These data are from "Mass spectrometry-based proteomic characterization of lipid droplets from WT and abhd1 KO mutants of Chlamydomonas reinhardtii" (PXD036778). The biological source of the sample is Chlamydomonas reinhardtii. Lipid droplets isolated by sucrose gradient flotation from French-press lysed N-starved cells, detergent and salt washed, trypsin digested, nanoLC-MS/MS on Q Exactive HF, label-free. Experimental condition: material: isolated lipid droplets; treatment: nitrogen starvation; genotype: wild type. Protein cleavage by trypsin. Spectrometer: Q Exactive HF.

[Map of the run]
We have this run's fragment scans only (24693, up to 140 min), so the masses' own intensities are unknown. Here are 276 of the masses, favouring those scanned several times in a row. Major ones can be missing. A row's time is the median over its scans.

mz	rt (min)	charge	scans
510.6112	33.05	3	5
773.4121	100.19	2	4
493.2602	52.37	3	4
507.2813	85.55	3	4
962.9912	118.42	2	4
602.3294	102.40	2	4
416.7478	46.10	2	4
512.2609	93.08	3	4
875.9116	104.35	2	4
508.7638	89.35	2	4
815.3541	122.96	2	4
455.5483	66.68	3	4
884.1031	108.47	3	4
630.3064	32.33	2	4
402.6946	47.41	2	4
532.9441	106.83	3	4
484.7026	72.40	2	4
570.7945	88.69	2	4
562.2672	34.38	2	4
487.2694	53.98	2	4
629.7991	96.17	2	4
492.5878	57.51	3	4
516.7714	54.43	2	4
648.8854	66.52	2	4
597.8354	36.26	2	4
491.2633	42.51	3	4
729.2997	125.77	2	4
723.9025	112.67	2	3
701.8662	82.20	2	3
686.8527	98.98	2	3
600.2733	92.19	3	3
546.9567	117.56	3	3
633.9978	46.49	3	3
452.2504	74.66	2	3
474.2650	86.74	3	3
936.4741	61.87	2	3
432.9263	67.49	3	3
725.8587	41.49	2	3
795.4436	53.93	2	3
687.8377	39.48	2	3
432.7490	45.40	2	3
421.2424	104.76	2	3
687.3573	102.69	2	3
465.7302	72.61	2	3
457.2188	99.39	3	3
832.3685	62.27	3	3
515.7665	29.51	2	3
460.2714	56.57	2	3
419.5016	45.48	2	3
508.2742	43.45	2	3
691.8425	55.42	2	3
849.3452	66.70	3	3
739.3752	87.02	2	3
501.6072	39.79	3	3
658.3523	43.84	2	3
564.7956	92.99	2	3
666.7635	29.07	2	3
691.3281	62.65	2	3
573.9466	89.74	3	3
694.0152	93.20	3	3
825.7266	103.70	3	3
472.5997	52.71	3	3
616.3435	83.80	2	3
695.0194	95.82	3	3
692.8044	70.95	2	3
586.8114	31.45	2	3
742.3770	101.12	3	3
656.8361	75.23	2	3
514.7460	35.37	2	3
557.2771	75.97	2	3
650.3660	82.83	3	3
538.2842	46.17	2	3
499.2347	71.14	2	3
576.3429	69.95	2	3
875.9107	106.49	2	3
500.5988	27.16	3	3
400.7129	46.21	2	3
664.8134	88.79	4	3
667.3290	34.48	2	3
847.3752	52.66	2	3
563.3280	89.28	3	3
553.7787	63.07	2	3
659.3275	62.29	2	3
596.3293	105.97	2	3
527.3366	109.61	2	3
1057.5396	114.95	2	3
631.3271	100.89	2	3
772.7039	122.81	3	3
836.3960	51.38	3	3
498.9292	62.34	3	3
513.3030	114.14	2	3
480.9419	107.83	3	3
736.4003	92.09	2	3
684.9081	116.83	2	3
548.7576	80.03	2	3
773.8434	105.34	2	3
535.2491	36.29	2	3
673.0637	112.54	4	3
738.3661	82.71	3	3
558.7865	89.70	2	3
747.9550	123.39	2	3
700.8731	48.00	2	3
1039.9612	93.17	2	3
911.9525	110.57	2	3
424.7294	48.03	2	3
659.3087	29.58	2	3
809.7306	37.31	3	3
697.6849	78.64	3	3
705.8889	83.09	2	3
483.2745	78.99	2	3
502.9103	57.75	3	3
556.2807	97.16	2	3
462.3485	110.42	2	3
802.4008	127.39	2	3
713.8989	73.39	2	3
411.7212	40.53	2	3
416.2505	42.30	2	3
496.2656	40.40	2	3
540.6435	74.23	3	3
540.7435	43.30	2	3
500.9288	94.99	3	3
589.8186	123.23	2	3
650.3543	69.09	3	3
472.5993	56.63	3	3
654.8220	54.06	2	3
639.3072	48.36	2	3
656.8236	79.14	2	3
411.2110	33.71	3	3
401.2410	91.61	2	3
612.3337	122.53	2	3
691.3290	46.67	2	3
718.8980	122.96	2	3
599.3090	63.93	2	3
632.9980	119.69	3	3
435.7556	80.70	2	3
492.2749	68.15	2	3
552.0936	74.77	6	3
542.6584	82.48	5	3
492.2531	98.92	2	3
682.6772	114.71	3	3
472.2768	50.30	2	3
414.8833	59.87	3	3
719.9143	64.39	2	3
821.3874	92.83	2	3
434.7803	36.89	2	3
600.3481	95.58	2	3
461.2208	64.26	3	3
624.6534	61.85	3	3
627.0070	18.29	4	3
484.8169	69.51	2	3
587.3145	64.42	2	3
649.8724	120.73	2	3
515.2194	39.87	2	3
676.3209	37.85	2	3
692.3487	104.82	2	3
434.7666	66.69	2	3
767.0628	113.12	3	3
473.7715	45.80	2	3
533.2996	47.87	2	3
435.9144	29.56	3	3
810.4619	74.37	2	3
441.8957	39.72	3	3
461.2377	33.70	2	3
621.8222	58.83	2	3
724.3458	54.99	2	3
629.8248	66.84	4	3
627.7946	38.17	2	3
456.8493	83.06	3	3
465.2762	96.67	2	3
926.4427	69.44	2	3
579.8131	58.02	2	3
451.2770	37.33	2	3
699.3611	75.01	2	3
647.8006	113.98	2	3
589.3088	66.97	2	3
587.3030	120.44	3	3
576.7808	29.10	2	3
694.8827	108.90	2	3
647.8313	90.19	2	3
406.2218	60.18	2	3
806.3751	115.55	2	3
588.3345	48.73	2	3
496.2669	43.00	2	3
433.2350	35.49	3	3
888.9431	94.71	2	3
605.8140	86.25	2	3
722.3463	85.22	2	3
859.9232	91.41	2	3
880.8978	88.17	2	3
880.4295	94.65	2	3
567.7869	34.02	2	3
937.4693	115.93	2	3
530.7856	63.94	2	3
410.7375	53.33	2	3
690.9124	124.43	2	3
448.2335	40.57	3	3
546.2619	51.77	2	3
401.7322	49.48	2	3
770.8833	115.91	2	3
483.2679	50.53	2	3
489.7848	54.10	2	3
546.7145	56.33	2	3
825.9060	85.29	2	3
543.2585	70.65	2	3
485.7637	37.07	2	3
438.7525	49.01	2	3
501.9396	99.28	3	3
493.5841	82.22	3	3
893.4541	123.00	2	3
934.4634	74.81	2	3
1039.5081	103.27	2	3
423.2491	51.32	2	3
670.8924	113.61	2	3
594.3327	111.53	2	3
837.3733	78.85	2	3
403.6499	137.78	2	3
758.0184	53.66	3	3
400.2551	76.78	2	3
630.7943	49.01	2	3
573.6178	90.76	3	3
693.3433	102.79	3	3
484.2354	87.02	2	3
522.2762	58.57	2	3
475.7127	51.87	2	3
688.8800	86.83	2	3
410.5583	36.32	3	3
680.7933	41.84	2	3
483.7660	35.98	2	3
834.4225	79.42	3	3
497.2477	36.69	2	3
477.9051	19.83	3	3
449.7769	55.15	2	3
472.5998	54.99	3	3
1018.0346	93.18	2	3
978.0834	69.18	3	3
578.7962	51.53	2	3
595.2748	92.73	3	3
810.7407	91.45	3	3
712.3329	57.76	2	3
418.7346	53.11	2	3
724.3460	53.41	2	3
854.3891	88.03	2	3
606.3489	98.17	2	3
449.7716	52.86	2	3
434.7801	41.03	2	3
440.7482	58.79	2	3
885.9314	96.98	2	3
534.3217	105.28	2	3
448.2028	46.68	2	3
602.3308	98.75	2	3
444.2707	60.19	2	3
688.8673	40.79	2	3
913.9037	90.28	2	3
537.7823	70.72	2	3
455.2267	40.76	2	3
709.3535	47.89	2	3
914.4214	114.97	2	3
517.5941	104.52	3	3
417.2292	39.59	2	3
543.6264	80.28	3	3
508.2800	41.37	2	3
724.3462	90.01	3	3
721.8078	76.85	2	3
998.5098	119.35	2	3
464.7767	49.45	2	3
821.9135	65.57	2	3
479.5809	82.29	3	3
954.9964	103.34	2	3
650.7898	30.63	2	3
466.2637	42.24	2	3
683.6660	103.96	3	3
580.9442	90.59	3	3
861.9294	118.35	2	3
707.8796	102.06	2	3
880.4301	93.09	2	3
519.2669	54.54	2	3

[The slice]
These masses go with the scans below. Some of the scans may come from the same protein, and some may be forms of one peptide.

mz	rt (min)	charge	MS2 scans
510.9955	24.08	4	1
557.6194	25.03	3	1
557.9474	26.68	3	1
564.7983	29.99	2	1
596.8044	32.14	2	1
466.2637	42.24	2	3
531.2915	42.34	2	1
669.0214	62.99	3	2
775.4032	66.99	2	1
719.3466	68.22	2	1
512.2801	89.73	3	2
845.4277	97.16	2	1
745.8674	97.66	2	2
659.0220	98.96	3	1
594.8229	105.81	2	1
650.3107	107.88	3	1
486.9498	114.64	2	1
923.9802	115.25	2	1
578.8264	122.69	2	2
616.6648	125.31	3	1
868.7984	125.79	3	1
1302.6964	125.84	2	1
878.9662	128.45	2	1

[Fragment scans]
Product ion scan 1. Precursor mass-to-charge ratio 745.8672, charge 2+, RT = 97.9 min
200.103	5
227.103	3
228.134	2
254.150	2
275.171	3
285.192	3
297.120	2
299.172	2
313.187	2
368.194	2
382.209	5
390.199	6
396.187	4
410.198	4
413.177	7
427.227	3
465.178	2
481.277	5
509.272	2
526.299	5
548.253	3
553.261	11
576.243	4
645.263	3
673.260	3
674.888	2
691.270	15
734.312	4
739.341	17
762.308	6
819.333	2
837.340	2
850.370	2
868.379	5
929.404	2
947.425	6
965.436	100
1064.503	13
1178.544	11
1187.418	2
Peak identities: 275.171 y3+ +AGK; 390.199 y4+ +D; 553.261 y5+ +Y; 739.341 y6+ +W; 868.379 y7+ +E; 965.436 y8+ +P; 1064.503 y9+ +V; 1178.544 y10+ +N; 200.103 b3+ +AGA; 313.187 b4+ +L; 427.227 b5+ +N; 526.299 b6+ +V; 850.370 y7-H2O+; 947.425 y8-H2O+; 509.272 b6-NH3+; 285.192 a4+; 227.103 internal PE; 228.134 internal LN; 299.172 internal ALN; 465.178 internal WYD; 576.243 internal PEWY; 691.270 internal PEWYD; 762.308 internal PEWYDA
Interpretation: AGALNVPEWYDAGK 99%

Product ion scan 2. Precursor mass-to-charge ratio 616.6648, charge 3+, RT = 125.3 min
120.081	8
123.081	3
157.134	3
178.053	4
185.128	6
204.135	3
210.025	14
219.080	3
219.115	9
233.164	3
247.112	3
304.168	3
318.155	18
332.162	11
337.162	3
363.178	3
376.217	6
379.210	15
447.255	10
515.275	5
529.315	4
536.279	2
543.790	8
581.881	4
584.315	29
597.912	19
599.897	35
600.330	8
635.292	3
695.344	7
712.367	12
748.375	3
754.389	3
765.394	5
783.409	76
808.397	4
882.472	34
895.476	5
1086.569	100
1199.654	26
Peak identities: 204.135 y2+ +GK; 376.217 y4+ +AT; 447.255 y5+ +A; 584.315 y6+ +H; 712.367 y7+ +Q; 783.409 y8+ +A; 882.472 y9+ +V; 515.275 y10++ +F; 1086.569 y11+ +G; 543.790 y11++; 1199.654 y12+ +L; 600.330 y12++; 185.128 b2+ +LA; 332.162 b3+ +M(+15.99); 695.344 y7-NH3+; 765.394 y8-H2O+; 157.134 a2+; 304.168 a3+; 219.080 internal AM(+15.99); 219.115 internal M(+15.99)V-CO; 247.112 internal M(+15.99)V; 337.162 internal AQH; 120.081 immonium F
Interpretation: LAM(+15.99)VAFLGFVAQHAATGK 99%

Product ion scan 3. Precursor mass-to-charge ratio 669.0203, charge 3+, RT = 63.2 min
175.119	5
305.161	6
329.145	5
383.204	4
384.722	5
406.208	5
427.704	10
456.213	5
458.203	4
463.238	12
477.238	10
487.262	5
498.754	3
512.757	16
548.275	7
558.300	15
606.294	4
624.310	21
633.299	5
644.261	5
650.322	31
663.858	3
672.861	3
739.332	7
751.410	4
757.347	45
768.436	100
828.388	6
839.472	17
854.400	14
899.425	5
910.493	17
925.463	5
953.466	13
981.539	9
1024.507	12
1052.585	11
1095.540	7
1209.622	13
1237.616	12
Peak identities: 175.119 y1+ +R; 487.262 y4+ +SPQ; 558.300 y5+ +A; 768.436 y7+ +PL; 384.722 y7++; 839.472 y8+ +A; 981.539 y10+ +AA; 1052.585 y11+ +A; 757.347 b7+; 854.400 b8+ +P; 427.704 b8++; 953.466 b9+ +V; 477.238 b9++; 1024.507 b10+ +A; 512.757 b10++; 1095.540 b11+ +A; 548.275 b11++; 1237.616 b13+ +AA; 383.204 y3-NH3+; 751.410 y7-NH3+; 624.310 b6-H2O+; 739.332 b7-H2O+; 1209.622 a13+; 458.203 internal ADRD
Interpretation: IADRDADPVAAAAPLASPQR 99%

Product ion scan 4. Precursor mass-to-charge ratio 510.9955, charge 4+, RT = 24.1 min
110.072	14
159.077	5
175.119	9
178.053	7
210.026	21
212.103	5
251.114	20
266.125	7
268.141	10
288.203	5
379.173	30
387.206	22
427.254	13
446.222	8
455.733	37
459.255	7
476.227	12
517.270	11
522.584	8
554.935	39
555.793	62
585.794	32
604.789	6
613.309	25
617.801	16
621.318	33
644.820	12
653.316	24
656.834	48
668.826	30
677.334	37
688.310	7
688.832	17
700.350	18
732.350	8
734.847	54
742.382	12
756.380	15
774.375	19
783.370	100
Peak identities: 175.119 y1+ +R; 387.206 y7++; 455.733 y8++ +H; 555.793 y10++ +SL; 613.309 y11++ +D; 677.334 y12++ +Q; 734.847 y13++ +D; 783.370 y14++ +P; 522.584 y14+++; 554.935 y15+++ +P; 251.114 b2+ +(+42.01)-AH; 379.173 b3+ +Q; 476.227 b4+ +P; 688.310 b6+ +PD; 756.380 y7-NH3+; 604.789 y11-NH3++; 668.826 y12-NH3++; 774.375 y14-H2O++; 266.125 internal HQ; 110.072 immonium H
Interpretation: (+42.01)-AHQPPDQDSLHGENAARR 99%

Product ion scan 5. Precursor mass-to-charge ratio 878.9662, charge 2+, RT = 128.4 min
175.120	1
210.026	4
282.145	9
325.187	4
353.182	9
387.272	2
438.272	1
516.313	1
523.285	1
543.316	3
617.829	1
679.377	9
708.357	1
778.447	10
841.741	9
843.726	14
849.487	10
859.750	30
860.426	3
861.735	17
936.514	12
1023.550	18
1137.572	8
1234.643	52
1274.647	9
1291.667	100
Peak identities: 175.120 y1+ +R; 387.272 y3+ +LV; 516.313 y4+ +E; 679.377 y5+ +Y; 778.447 y6+ +V; 849.487 y7+ +A; 936.514 y8+ +S; 1023.550 y9+ +S; 1234.643 y11+ +PN; 617.829 y11++; 1291.667 y12+ +G; 282.145 b3+ +(-17.03)-QVA; 353.182 b4+ +A; 523.285 b6+ +LG; 1274.647 y12-NH3+; 325.187 a4+
Interpretation: (-17.03)-QVAALGPNSSAVYELVR 99%

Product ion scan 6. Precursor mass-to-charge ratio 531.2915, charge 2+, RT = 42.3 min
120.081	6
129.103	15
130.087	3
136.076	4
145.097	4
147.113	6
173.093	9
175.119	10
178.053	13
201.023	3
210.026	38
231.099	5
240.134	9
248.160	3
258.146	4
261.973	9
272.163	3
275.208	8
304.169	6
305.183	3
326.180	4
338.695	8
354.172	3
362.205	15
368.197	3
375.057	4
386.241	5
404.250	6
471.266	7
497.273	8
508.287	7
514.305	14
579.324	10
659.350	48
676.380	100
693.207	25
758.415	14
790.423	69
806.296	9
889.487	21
Peak identities: 175.119 y1+ +R; 508.287 y4+ +AVY; 579.324 y5+ +A; 676.380 y6+ +P; 338.695 y6++; 790.423 y7+ +N; 889.487 y8+ +V; 173.093 b2+ +TA; 272.163 b3+ +V; 659.350 y6-NH3+; 368.197 b4-H2O+; 145.097 a2+; 240.134 internal PAA; 136.076 immonium Y
Interpretation: TAVNPAAVYR 99%

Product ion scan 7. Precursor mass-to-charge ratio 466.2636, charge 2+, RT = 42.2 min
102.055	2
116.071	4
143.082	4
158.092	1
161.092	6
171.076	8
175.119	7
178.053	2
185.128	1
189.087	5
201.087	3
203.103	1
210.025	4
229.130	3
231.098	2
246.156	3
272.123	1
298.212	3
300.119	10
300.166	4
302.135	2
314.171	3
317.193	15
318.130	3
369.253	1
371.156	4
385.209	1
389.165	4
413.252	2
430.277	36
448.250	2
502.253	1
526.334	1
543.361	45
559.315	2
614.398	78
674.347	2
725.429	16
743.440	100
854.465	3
Peak identities: 175.119 y1+ +R; 246.156 y2+ +A; 317.193 y3+ +A; 430.277 y4+ +L; 543.361 y5+ +L; 614.398 y6+ +A; 743.440 y7+ +E; 189.087 b2+ +ST; 318.130 b3+ +E; 389.165 b4+ +A; 502.253 b5+ +L; 158.092 y1-NH3+; 229.130 y2-NH3+; 300.166 y3-NH3+; 413.252 y4-NH3+; 526.334 y5-NH3+; 725.429 y7-H2O+; 171.076 b2-H2O+; 300.119 b3-H2O+; 371.156 b4-H2O+; 161.092 a2+; 143.082 internal AA; 185.128 internal AL; 201.087 internal EA; 203.103 internal TE-CO; 231.098 internal TE; 298.212 internal ALL; 302.135 internal TEA; 314.171 internal EAL; 102.055 immonium E
Interpretation: STEALLAAR 99%

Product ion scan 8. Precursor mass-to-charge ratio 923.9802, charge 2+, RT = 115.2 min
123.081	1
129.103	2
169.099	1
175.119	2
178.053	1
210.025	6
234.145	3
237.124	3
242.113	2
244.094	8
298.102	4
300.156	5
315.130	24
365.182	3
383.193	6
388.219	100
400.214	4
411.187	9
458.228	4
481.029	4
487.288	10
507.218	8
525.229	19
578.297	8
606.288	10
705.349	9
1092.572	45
Peak identities: 234.145 y2+ +SK; 388.219 y4+ +PG; 487.288 y5+ +V; 1092.572 y11+; 244.094 b2+ +QD; 315.130 b3+ +A; 129.103 y1-H2O+; 298.102 b3-NH3+; 411.187 b4-NH3+; 525.229 b5-H2O+; 242.113 internal PGS; 300.156 internal DAI
Interpretation: QDAIDLVSGAYQVVPGSK 90%

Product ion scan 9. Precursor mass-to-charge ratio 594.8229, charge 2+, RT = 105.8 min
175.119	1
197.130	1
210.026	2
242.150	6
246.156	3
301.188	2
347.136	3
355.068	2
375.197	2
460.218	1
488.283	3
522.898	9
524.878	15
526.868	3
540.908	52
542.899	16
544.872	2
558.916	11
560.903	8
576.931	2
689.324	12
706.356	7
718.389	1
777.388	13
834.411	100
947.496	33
Peak identities: 175.119 y1+ +R; 246.156 y2+ +A; 375.197 y3+ +E; 488.283 y4+ +I; 706.356 y5+ +W(+31.99); 777.388 y6+ +A; 834.411 y7+ +G; 947.496 y8+ +L; 242.150 b3+ +AGL; 689.324 y5-NH3+; 347.136 internal GAW(+31.99); 460.218 internal LGAW(+31.99)
Interpretation: AGLLGAW(+31.99)IEAR 90%

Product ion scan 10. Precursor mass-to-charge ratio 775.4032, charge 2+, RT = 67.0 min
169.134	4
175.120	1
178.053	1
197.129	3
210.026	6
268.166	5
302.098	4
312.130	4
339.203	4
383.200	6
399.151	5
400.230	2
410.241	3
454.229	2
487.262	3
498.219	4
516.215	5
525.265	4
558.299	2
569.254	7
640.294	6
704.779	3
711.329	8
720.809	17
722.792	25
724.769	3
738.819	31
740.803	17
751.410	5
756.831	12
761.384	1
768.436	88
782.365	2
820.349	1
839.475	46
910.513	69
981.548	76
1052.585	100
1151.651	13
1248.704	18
Compared with scan 3, the neutral mass is about 455.25 Da lighter. Shared peaks include that scan's y1+, y4+, y5+, y7+, y8+, y10+ and y11+. Moved by the same mass: that scan's b7+ to 302.098 (b3+ here), b8+ to 399.151 (b4+ here), b9+ to 498.219 (b5+ here), b10+ to 569.254 (b6+ here), b11+ to 640.294 (b7+ here).
Peak identities: 175.120 y1+ +R; 400.230 y3+ +PQ; 487.262 y4+ +S; 558.299 y5+ +A; 768.436 y7+ +PL; 839.475 y8+ +A; 910.513 y9+ +A; 981.548 y10+ +A; 1052.585 y11+ +A; 1151.651 y12+ +V; 1248.704 y13+ +P; 302.098 b3+ +DAD; 399.151 b4+ +P; 498.219 b5+ +V; 569.254 b6+ +A; 640.294 b7+ +A; 711.329 b8+ +A; 782.365 b9+ +A; 383.200 y3-NH3+; 751.410 y7-NH3+; 169.134 internal PV-CO; 197.129 internal PV; 268.166 internal PVA; 339.203 internal PVAA; 410.241 internal PVAAA
Interpretation: DADPVAAAAPLASPQR 99%

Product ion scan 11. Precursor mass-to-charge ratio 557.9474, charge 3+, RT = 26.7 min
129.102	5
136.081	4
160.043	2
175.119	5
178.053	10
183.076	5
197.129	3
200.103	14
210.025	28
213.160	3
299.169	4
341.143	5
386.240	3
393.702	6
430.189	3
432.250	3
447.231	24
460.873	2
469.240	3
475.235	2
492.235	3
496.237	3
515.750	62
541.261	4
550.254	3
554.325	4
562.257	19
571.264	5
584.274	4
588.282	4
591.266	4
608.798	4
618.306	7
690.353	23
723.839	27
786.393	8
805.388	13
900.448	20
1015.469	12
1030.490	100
Peak identities: 175.119 y1+ +R; 447.231 y4+ +SAN; 562.257 y5+ +N(+0.98); 690.353 y6+ +K; 1030.490 y10+; 515.750 y10++; 200.103 b2+ +AQ; 299.169 b3+ +V; 571.264 y11-H2O++; 183.076 b2-NH3+; 213.160 internal VL; 341.143 internal PGAD; 469.240 internal PGADK
Interpretation: AQVLTEPGADKN(+0.98)SANR 95%

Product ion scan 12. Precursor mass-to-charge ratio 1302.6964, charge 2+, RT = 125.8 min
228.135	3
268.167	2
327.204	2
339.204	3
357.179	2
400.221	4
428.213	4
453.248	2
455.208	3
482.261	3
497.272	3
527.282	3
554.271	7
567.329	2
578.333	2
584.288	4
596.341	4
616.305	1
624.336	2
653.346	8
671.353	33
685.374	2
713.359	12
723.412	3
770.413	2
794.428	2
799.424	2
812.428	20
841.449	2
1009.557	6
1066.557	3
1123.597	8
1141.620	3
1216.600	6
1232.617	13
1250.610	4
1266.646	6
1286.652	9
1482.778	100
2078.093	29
Peak identities: 671.353 y6+; 770.413 y7+ +V; 841.449 y8+ +A; 1009.557 y10+ +PA; 1066.557 y11+ +G; 1123.597 y12+ +G; 1286.652 y13+ +Y; 1482.778 y15+ +PV; 2078.093 y22+; 228.135 b3+ +GAV; 327.204 b4+ +V; 527.282 b6+ +EA; 624.336 b7+ +P; 723.412 b8+ +V; 794.428 b9+ +A; 596.341 a7+; 268.167 internal APV; 339.204 internal APVA; 455.208 internal PHGY; 497.272 internal PVAATG; 554.271 internal PHGYV
Interpretation: GAVVEAPVAATGVPVYGGPAAVPHGYVV 99%

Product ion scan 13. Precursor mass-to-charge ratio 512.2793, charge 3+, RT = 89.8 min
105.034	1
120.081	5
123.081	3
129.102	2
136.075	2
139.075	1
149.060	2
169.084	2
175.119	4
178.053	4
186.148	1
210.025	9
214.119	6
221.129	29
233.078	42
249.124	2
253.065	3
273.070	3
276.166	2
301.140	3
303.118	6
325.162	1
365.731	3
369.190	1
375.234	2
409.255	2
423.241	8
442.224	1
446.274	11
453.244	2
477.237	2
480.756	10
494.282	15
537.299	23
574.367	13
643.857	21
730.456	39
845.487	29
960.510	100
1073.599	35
Peak identities: 175.119 y1+ +R; 276.166 y2+ +T; 375.234 y3+ +V; 446.274 y4+ +A; 574.367 y5+ +K; 730.456 y7+ +GV; 365.731 y7++; 845.487 y8+ +D; 423.241 y8++; 960.510 y9+ +D; 480.756 y9++; 1073.599 y10+ +I; 537.299 y10++; 643.857 y13++ +GGV; 249.124 b2+ +TF; 221.129 a2+; 214.119 internal GGV; 120.081 immonium F
Interpretation: TFGGVIDDGVKAVTR 99%

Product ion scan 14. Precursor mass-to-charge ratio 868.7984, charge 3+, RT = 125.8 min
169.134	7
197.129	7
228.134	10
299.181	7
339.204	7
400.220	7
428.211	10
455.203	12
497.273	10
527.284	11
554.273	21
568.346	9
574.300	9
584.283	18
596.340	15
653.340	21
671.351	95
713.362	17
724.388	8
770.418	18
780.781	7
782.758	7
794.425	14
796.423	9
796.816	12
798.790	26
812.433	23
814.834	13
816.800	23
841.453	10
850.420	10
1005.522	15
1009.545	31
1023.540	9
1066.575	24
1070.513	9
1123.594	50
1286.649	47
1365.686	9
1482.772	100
Same neutral mass as scan 12, at another charge and at about the same time. Recurring here: scan 12's y6+, y7+, y8+, y10+, y11+, y12+, y13+ and y15+.
Peak identities: 574.300 y5+; 671.351 y6+ +P; 770.418 y7+ +V; 841.453 y8+ +A; 1009.545 y10+ +PA; 1066.575 y11+ +G; 1123.594 y12+ +G; 1286.649 y13+ +Y; 1482.772 y15+ +PV; 228.134 b3+ +GAV; 527.284 b6+ +VEA; 794.425 b9+ +PVA; 1023.540 b12+ +ATG; 1005.522 b12-H2O+; 169.134 internal PV-CO; 197.129 internal PV; 339.204 internal APVA; 455.203 internal PHGY; 497.273 internal PVAATG; 554.273 internal PHGYV
Interpretation: GAVVEAPVAATGVPVYGGPAAVPHGYVV 90%

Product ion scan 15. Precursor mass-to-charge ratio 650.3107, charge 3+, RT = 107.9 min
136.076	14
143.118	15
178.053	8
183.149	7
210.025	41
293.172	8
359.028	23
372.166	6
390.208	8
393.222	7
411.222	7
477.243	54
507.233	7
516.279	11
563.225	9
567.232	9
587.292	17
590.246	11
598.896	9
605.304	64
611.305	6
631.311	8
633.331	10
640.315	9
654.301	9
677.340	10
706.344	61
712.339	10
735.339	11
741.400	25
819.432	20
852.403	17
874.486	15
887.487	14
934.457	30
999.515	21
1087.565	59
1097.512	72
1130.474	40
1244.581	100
Peak identities: 390.208 y3+ +SQR; 477.243 y4+ +S; 605.304 y5+ +Q; 706.344 y6+ +T; 819.432 y7+ +L; 934.457 y8+ +D; 1097.512 y9+ +Y; 1244.581 y10+ +F; 852.403 b7+; 1130.474 b9+ +YD; 587.292 y5-H2O+; 143.118 a2+; 372.166 internal FSH; 563.225 internal HFYD; 136.076 immonium Y
Interpretation: GIYFSHFYDLTQSSQR 99%

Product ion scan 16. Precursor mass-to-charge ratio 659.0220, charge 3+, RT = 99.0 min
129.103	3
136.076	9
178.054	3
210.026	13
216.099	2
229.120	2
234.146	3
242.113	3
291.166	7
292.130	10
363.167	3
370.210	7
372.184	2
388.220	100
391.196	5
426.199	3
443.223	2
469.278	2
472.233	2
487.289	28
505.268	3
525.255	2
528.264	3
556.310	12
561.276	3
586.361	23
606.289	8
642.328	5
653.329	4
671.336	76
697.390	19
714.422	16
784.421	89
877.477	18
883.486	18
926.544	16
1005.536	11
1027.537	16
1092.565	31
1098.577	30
Compared with scan 8, the neutral mass is about 128.10 Da heavier. The peaks in common include that scan's y2+, y4+, y5+ and y11+. Shifted by that mass: that scan's b2+ to 372.184 (b3+ here), b3+ to 443.223 (b4+ here).
Peak identities: 234.146 y2+ +SK; 291.166 y3+ +G; 388.220 y4+ +P; 487.289 y5+ +V; 586.361 y6+ +V; 714.422 y7+ +Q; 877.477 y8+ +Y; 1005.536 y10+ +GA; 1092.565 y11+ +S; 372.184 b3+ +KQD; 443.223 b4+ +A; 556.310 b5+ +I; 671.336 b6+ +D; 784.421 b7+ +L; 883.486 b8+ +V; 1027.537 b10+ +SG; 1098.577 b11+ +A; 129.103 y1-H2O+; 370.210 y4-H2O+; 469.278 y5-H2O+; 697.390 y7-NH3+; 426.199 b4-NH3+; 653.329 b6-H2O+; 505.268 b10-H2O++; 216.099 internal SGA; 229.120 internal ID; 242.113 internal PGS; 292.130 internal YQ; 363.167 internal AYQ; 391.196 internal YQV; 136.076 immonium Y
Interpretation: KQDAIDLVSGAYQVVPGSK 99%

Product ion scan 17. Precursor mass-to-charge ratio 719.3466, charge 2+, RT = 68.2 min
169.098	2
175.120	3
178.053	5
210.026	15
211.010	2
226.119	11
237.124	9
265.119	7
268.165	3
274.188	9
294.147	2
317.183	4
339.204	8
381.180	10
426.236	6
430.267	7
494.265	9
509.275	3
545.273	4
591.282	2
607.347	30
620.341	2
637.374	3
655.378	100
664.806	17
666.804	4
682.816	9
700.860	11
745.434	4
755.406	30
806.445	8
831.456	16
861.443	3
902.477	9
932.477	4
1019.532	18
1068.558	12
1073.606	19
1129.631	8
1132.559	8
Peak identities: 175.120 y1+ +R; 545.273 y5+; 755.406 y7+ +PL; 902.477 y8+ +F
Interpretation: IQM(+15.99)M(+15.99)FPLSGPER 90%

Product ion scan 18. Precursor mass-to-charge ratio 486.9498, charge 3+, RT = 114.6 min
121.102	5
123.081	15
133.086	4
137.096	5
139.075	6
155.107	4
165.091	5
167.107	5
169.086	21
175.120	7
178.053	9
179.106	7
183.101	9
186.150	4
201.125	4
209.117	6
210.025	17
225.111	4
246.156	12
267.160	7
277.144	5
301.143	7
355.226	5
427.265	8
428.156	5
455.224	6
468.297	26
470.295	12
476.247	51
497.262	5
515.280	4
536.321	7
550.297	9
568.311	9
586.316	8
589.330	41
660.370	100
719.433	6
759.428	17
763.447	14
Peak identities: 175.120 y1+ +R; 246.156 y2+ +A; 476.247 y4+ +TE; 589.330 y5+ +I; 660.370 y6+ +A; 759.428 y7+ +V; 515.280 b6+; 586.316 b7+ +A; 568.311 b7-H2O+
Interpretation: LTTGAAALVAITEAR via the M+1 peak 99%

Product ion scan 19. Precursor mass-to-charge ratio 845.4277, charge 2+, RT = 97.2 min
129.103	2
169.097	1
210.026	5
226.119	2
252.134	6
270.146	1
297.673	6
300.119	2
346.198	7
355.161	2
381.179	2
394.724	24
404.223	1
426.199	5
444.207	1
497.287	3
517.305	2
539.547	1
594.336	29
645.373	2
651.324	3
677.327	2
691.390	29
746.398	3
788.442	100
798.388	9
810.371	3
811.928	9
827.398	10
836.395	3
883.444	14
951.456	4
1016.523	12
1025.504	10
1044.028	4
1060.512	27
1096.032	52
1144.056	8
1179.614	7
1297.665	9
Peak identities: -
Interpretation: none found

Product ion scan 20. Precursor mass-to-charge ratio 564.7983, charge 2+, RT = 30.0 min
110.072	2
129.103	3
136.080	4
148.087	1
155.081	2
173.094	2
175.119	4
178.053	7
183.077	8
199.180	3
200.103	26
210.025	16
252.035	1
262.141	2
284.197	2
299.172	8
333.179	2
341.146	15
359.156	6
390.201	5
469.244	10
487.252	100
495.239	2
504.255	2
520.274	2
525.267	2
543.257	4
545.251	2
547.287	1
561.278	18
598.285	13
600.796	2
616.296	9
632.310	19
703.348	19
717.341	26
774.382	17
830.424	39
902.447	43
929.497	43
Against scan 11, the neutral mass is about 543.24 Da lighter. Shared peaks include scan 11's b2+ and b3+. Moved by the same mass: scan 11's y10+ to 487.252 (y5+ here).
Peak identities: 262.141 y2+ +DK; 333.179 y3+ +A; 390.201 y4+ +G; 487.252 y5+ +P; 616.296 y6+ +E; 717.341 y7+ +T; 830.424 y8+ +L; 929.497 y9+ +V; 200.103 b2+ +AQ; 299.172 b3+ +V; 129.103 y1-H2O+; 469.244 y5-H2O+; 598.285 y6-H2O+; 520.274 y10-H2O++; 183.077 b2-NH3+; 155.081 internal PG; 341.146 internal PGAD
Interpretation: AQVLTEPGADK 99%

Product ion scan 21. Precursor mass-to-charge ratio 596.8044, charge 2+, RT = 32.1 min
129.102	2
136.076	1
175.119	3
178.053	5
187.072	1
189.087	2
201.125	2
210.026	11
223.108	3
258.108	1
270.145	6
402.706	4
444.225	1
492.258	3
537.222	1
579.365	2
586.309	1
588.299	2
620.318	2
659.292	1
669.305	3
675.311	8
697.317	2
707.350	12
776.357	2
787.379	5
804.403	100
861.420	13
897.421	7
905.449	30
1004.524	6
Peak identities: 175.119 y1+ +R; 492.258 y4+ +SVM; 620.318 y5+ +Q; 707.350 y6+ +S; 804.403 y7+ +P; 402.706 y7++; 905.449 y8+ +T; 1004.524 y9+ +V; 189.087 b2+ +ST; 787.379 y7-NH3+; 444.225 y8-H2O++; 270.145 b3-H2O+; 201.125 internal TV
Interpretation: STVTPSQSVMR 99%

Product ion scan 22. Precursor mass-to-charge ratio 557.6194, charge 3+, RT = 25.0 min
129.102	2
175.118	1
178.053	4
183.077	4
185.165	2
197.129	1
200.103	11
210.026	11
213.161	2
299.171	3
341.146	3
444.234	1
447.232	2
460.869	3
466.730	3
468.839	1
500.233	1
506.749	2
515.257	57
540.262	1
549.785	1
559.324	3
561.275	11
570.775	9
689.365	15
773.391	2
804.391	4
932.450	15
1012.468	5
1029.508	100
Against scan 11, the neutral mass is about 0.98 Da lighter. Recurring here: scan 11's b2+, b3+, y1+ and y4+. Shifted by that mass, divided by the ion's charge: scan 11's y5+ to 561.275, y6+ to 689.365, y10+ to 1029.508, y10++ to 515.257.
Peak identities: 175.118 y1+ +R; 447.232 y4+ +SAN; 561.275 y5+ +N; 689.365 y6+ +K; 804.391 y7+ +D; 932.450 y9+ +GA; 466.730 y9++; 1029.508 y10+ +P; 515.257 y10++; 200.103 b2+ +AQ; 299.171 b3+ +V; 1012.468 y10-NH3+; 506.749 y10-NH3++; 570.775 y11-H2O++; 183.077 b2-NH3+; 185.165 internal VL-CO; 213.161 internal VL; 341.146 internal PGAD
Interpretation: AQVLTEPGADKNSANR 99%

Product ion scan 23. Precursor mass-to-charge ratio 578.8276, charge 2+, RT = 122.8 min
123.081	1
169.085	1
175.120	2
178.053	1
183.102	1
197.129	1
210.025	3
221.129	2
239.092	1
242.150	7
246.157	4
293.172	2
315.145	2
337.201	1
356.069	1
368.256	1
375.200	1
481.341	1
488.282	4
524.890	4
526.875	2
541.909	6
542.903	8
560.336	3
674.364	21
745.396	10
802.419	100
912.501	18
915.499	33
Compared with scan 9, the neutral mass is about 31.99 Da lighter. Recurring here: scan 9's b3+, y1+, y2+, y3+ and y4+. Moved by the same mass: that scan's y5+ to 674.364, y6+ to 745.396, y7+ to 802.419, y8+ to 915.499.
Peak identities: 175.120 y1+ +R; 246.157 y2+ +A; 375.200 y3+ +E; 488.282 y4+ +I; 674.364 y5+ +W; 745.396 y6+ +A; 802.419 y7+ +G; 915.499 y8+ +L; 242.150 b3+ +AGL; 315.145 internal GAW
Interpretation: AGLLGAWIEAR 99%

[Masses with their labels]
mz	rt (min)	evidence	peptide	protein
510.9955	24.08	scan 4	(+42.01)-AHQPPDQDSLHGENAARR	Protein kinase domain-containing protein (A0A2K3D2U5)
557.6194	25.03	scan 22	AQVLTEPGADKNSANR	SAC domain-containing protein (A0A2K3DDN4)
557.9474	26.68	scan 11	AQVLTEPGADKN(+0.98)SANR	SAC domain-containing protein (A0A2K3DDN4)
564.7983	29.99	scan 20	AQVLTEPGADK	SAC domain-containing protein (A0A2K3DDN4)
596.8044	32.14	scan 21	STVTPSQSVMR	SAC domain-containing protein (A0A2K3DDN4)
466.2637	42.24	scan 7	STEALLAAR	SAM domain-containing protein (A0A2K3D937)
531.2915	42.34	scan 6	TAVNPAAVYR	Uncharacterized protein (A0A2K3DRW2)
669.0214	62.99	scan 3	IADRDADPVAAAAPLASPQR	SAC domain-containing protein (A0A2K3DDN4)
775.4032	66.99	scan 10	DADPVAAAAPLASPQR	SAC domain-containing protein (A0A2K3DDN4)
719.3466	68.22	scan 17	IQM(+15.99)M(+15.99)FPLSGPER	Uncharacterized protein (A0A2K3DRW2)
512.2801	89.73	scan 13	TFGGVIDDGVKAVTR	SAC domain-containing protein (A0A2K3DDN4)
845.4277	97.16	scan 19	not assigned	-
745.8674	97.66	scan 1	AGALNVPEWYDAGK	LhcI-4
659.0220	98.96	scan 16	KQDAIDLVSGAYQVVPGSK	SAC domain-containing protein (A0A2K3DDN4)
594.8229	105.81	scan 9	AGLLGAW(+31.99)IEAR	SAM domain-containing protein (A0A2K3D937)
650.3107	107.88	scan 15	GIYFSHFYDLTQSSQR	SAC domain-containing protein (A0A2K3DDN4)
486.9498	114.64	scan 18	LTTGAAALVAITEAR via the M+1 peak	SAC domain-containing protein (A0A2K3DDN4)
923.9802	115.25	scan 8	QDAIDLVSGAYQVVPGSK	SAC domain-containing protein (A0A2K3DDN4)
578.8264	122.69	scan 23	AGLLGAWIEAR	SAM domain-containing protein (A0A2K3D937)
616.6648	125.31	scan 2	LAM(+15.99)VAFLGFVAQHAATGK	Lhca1
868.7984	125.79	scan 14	GAVVEAPVAATGVPVYGGPAAVPHGYVV	SAM domain-containing protein (A0A2K3D937)
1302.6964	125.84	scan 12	GAVVEAPVAATGVPVYGGPAAVPHGYVV	SAM domain-containing protein (A0A2K3D937)
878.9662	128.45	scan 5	(-17.03)-QVAALGPNSSAVYELVR	SAC domain-containing protein (A0A2K3DDN4)

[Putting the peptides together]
- Scans 3, 5, 8, 10, 11, 13, 15, 16, 18, 20, 21 and 22: 11 peptides of SAC domain-containing protein (CHLRE_09g388750v5, A0A2K3DDN4). These scans cover residues 43-53, 69-116, 134-169, 483-497 and 508-526 of its 640 residues.
- Scans 6 and 17: 2 peptides of Uncharacterized protein (CHLRE_05g232752v5, A0A2K3DRW2). These scans cover residues 292-301 and 351-362 of its 610 residues.
- Scans 7, 9, 12, 14 and 23: 3 peptides of SAM domain-containing protein (CHLRE_10g419950v5, A0A2K3D937). These scans cover residues 519-527, 536-546 and 549-576 of its 576 residues.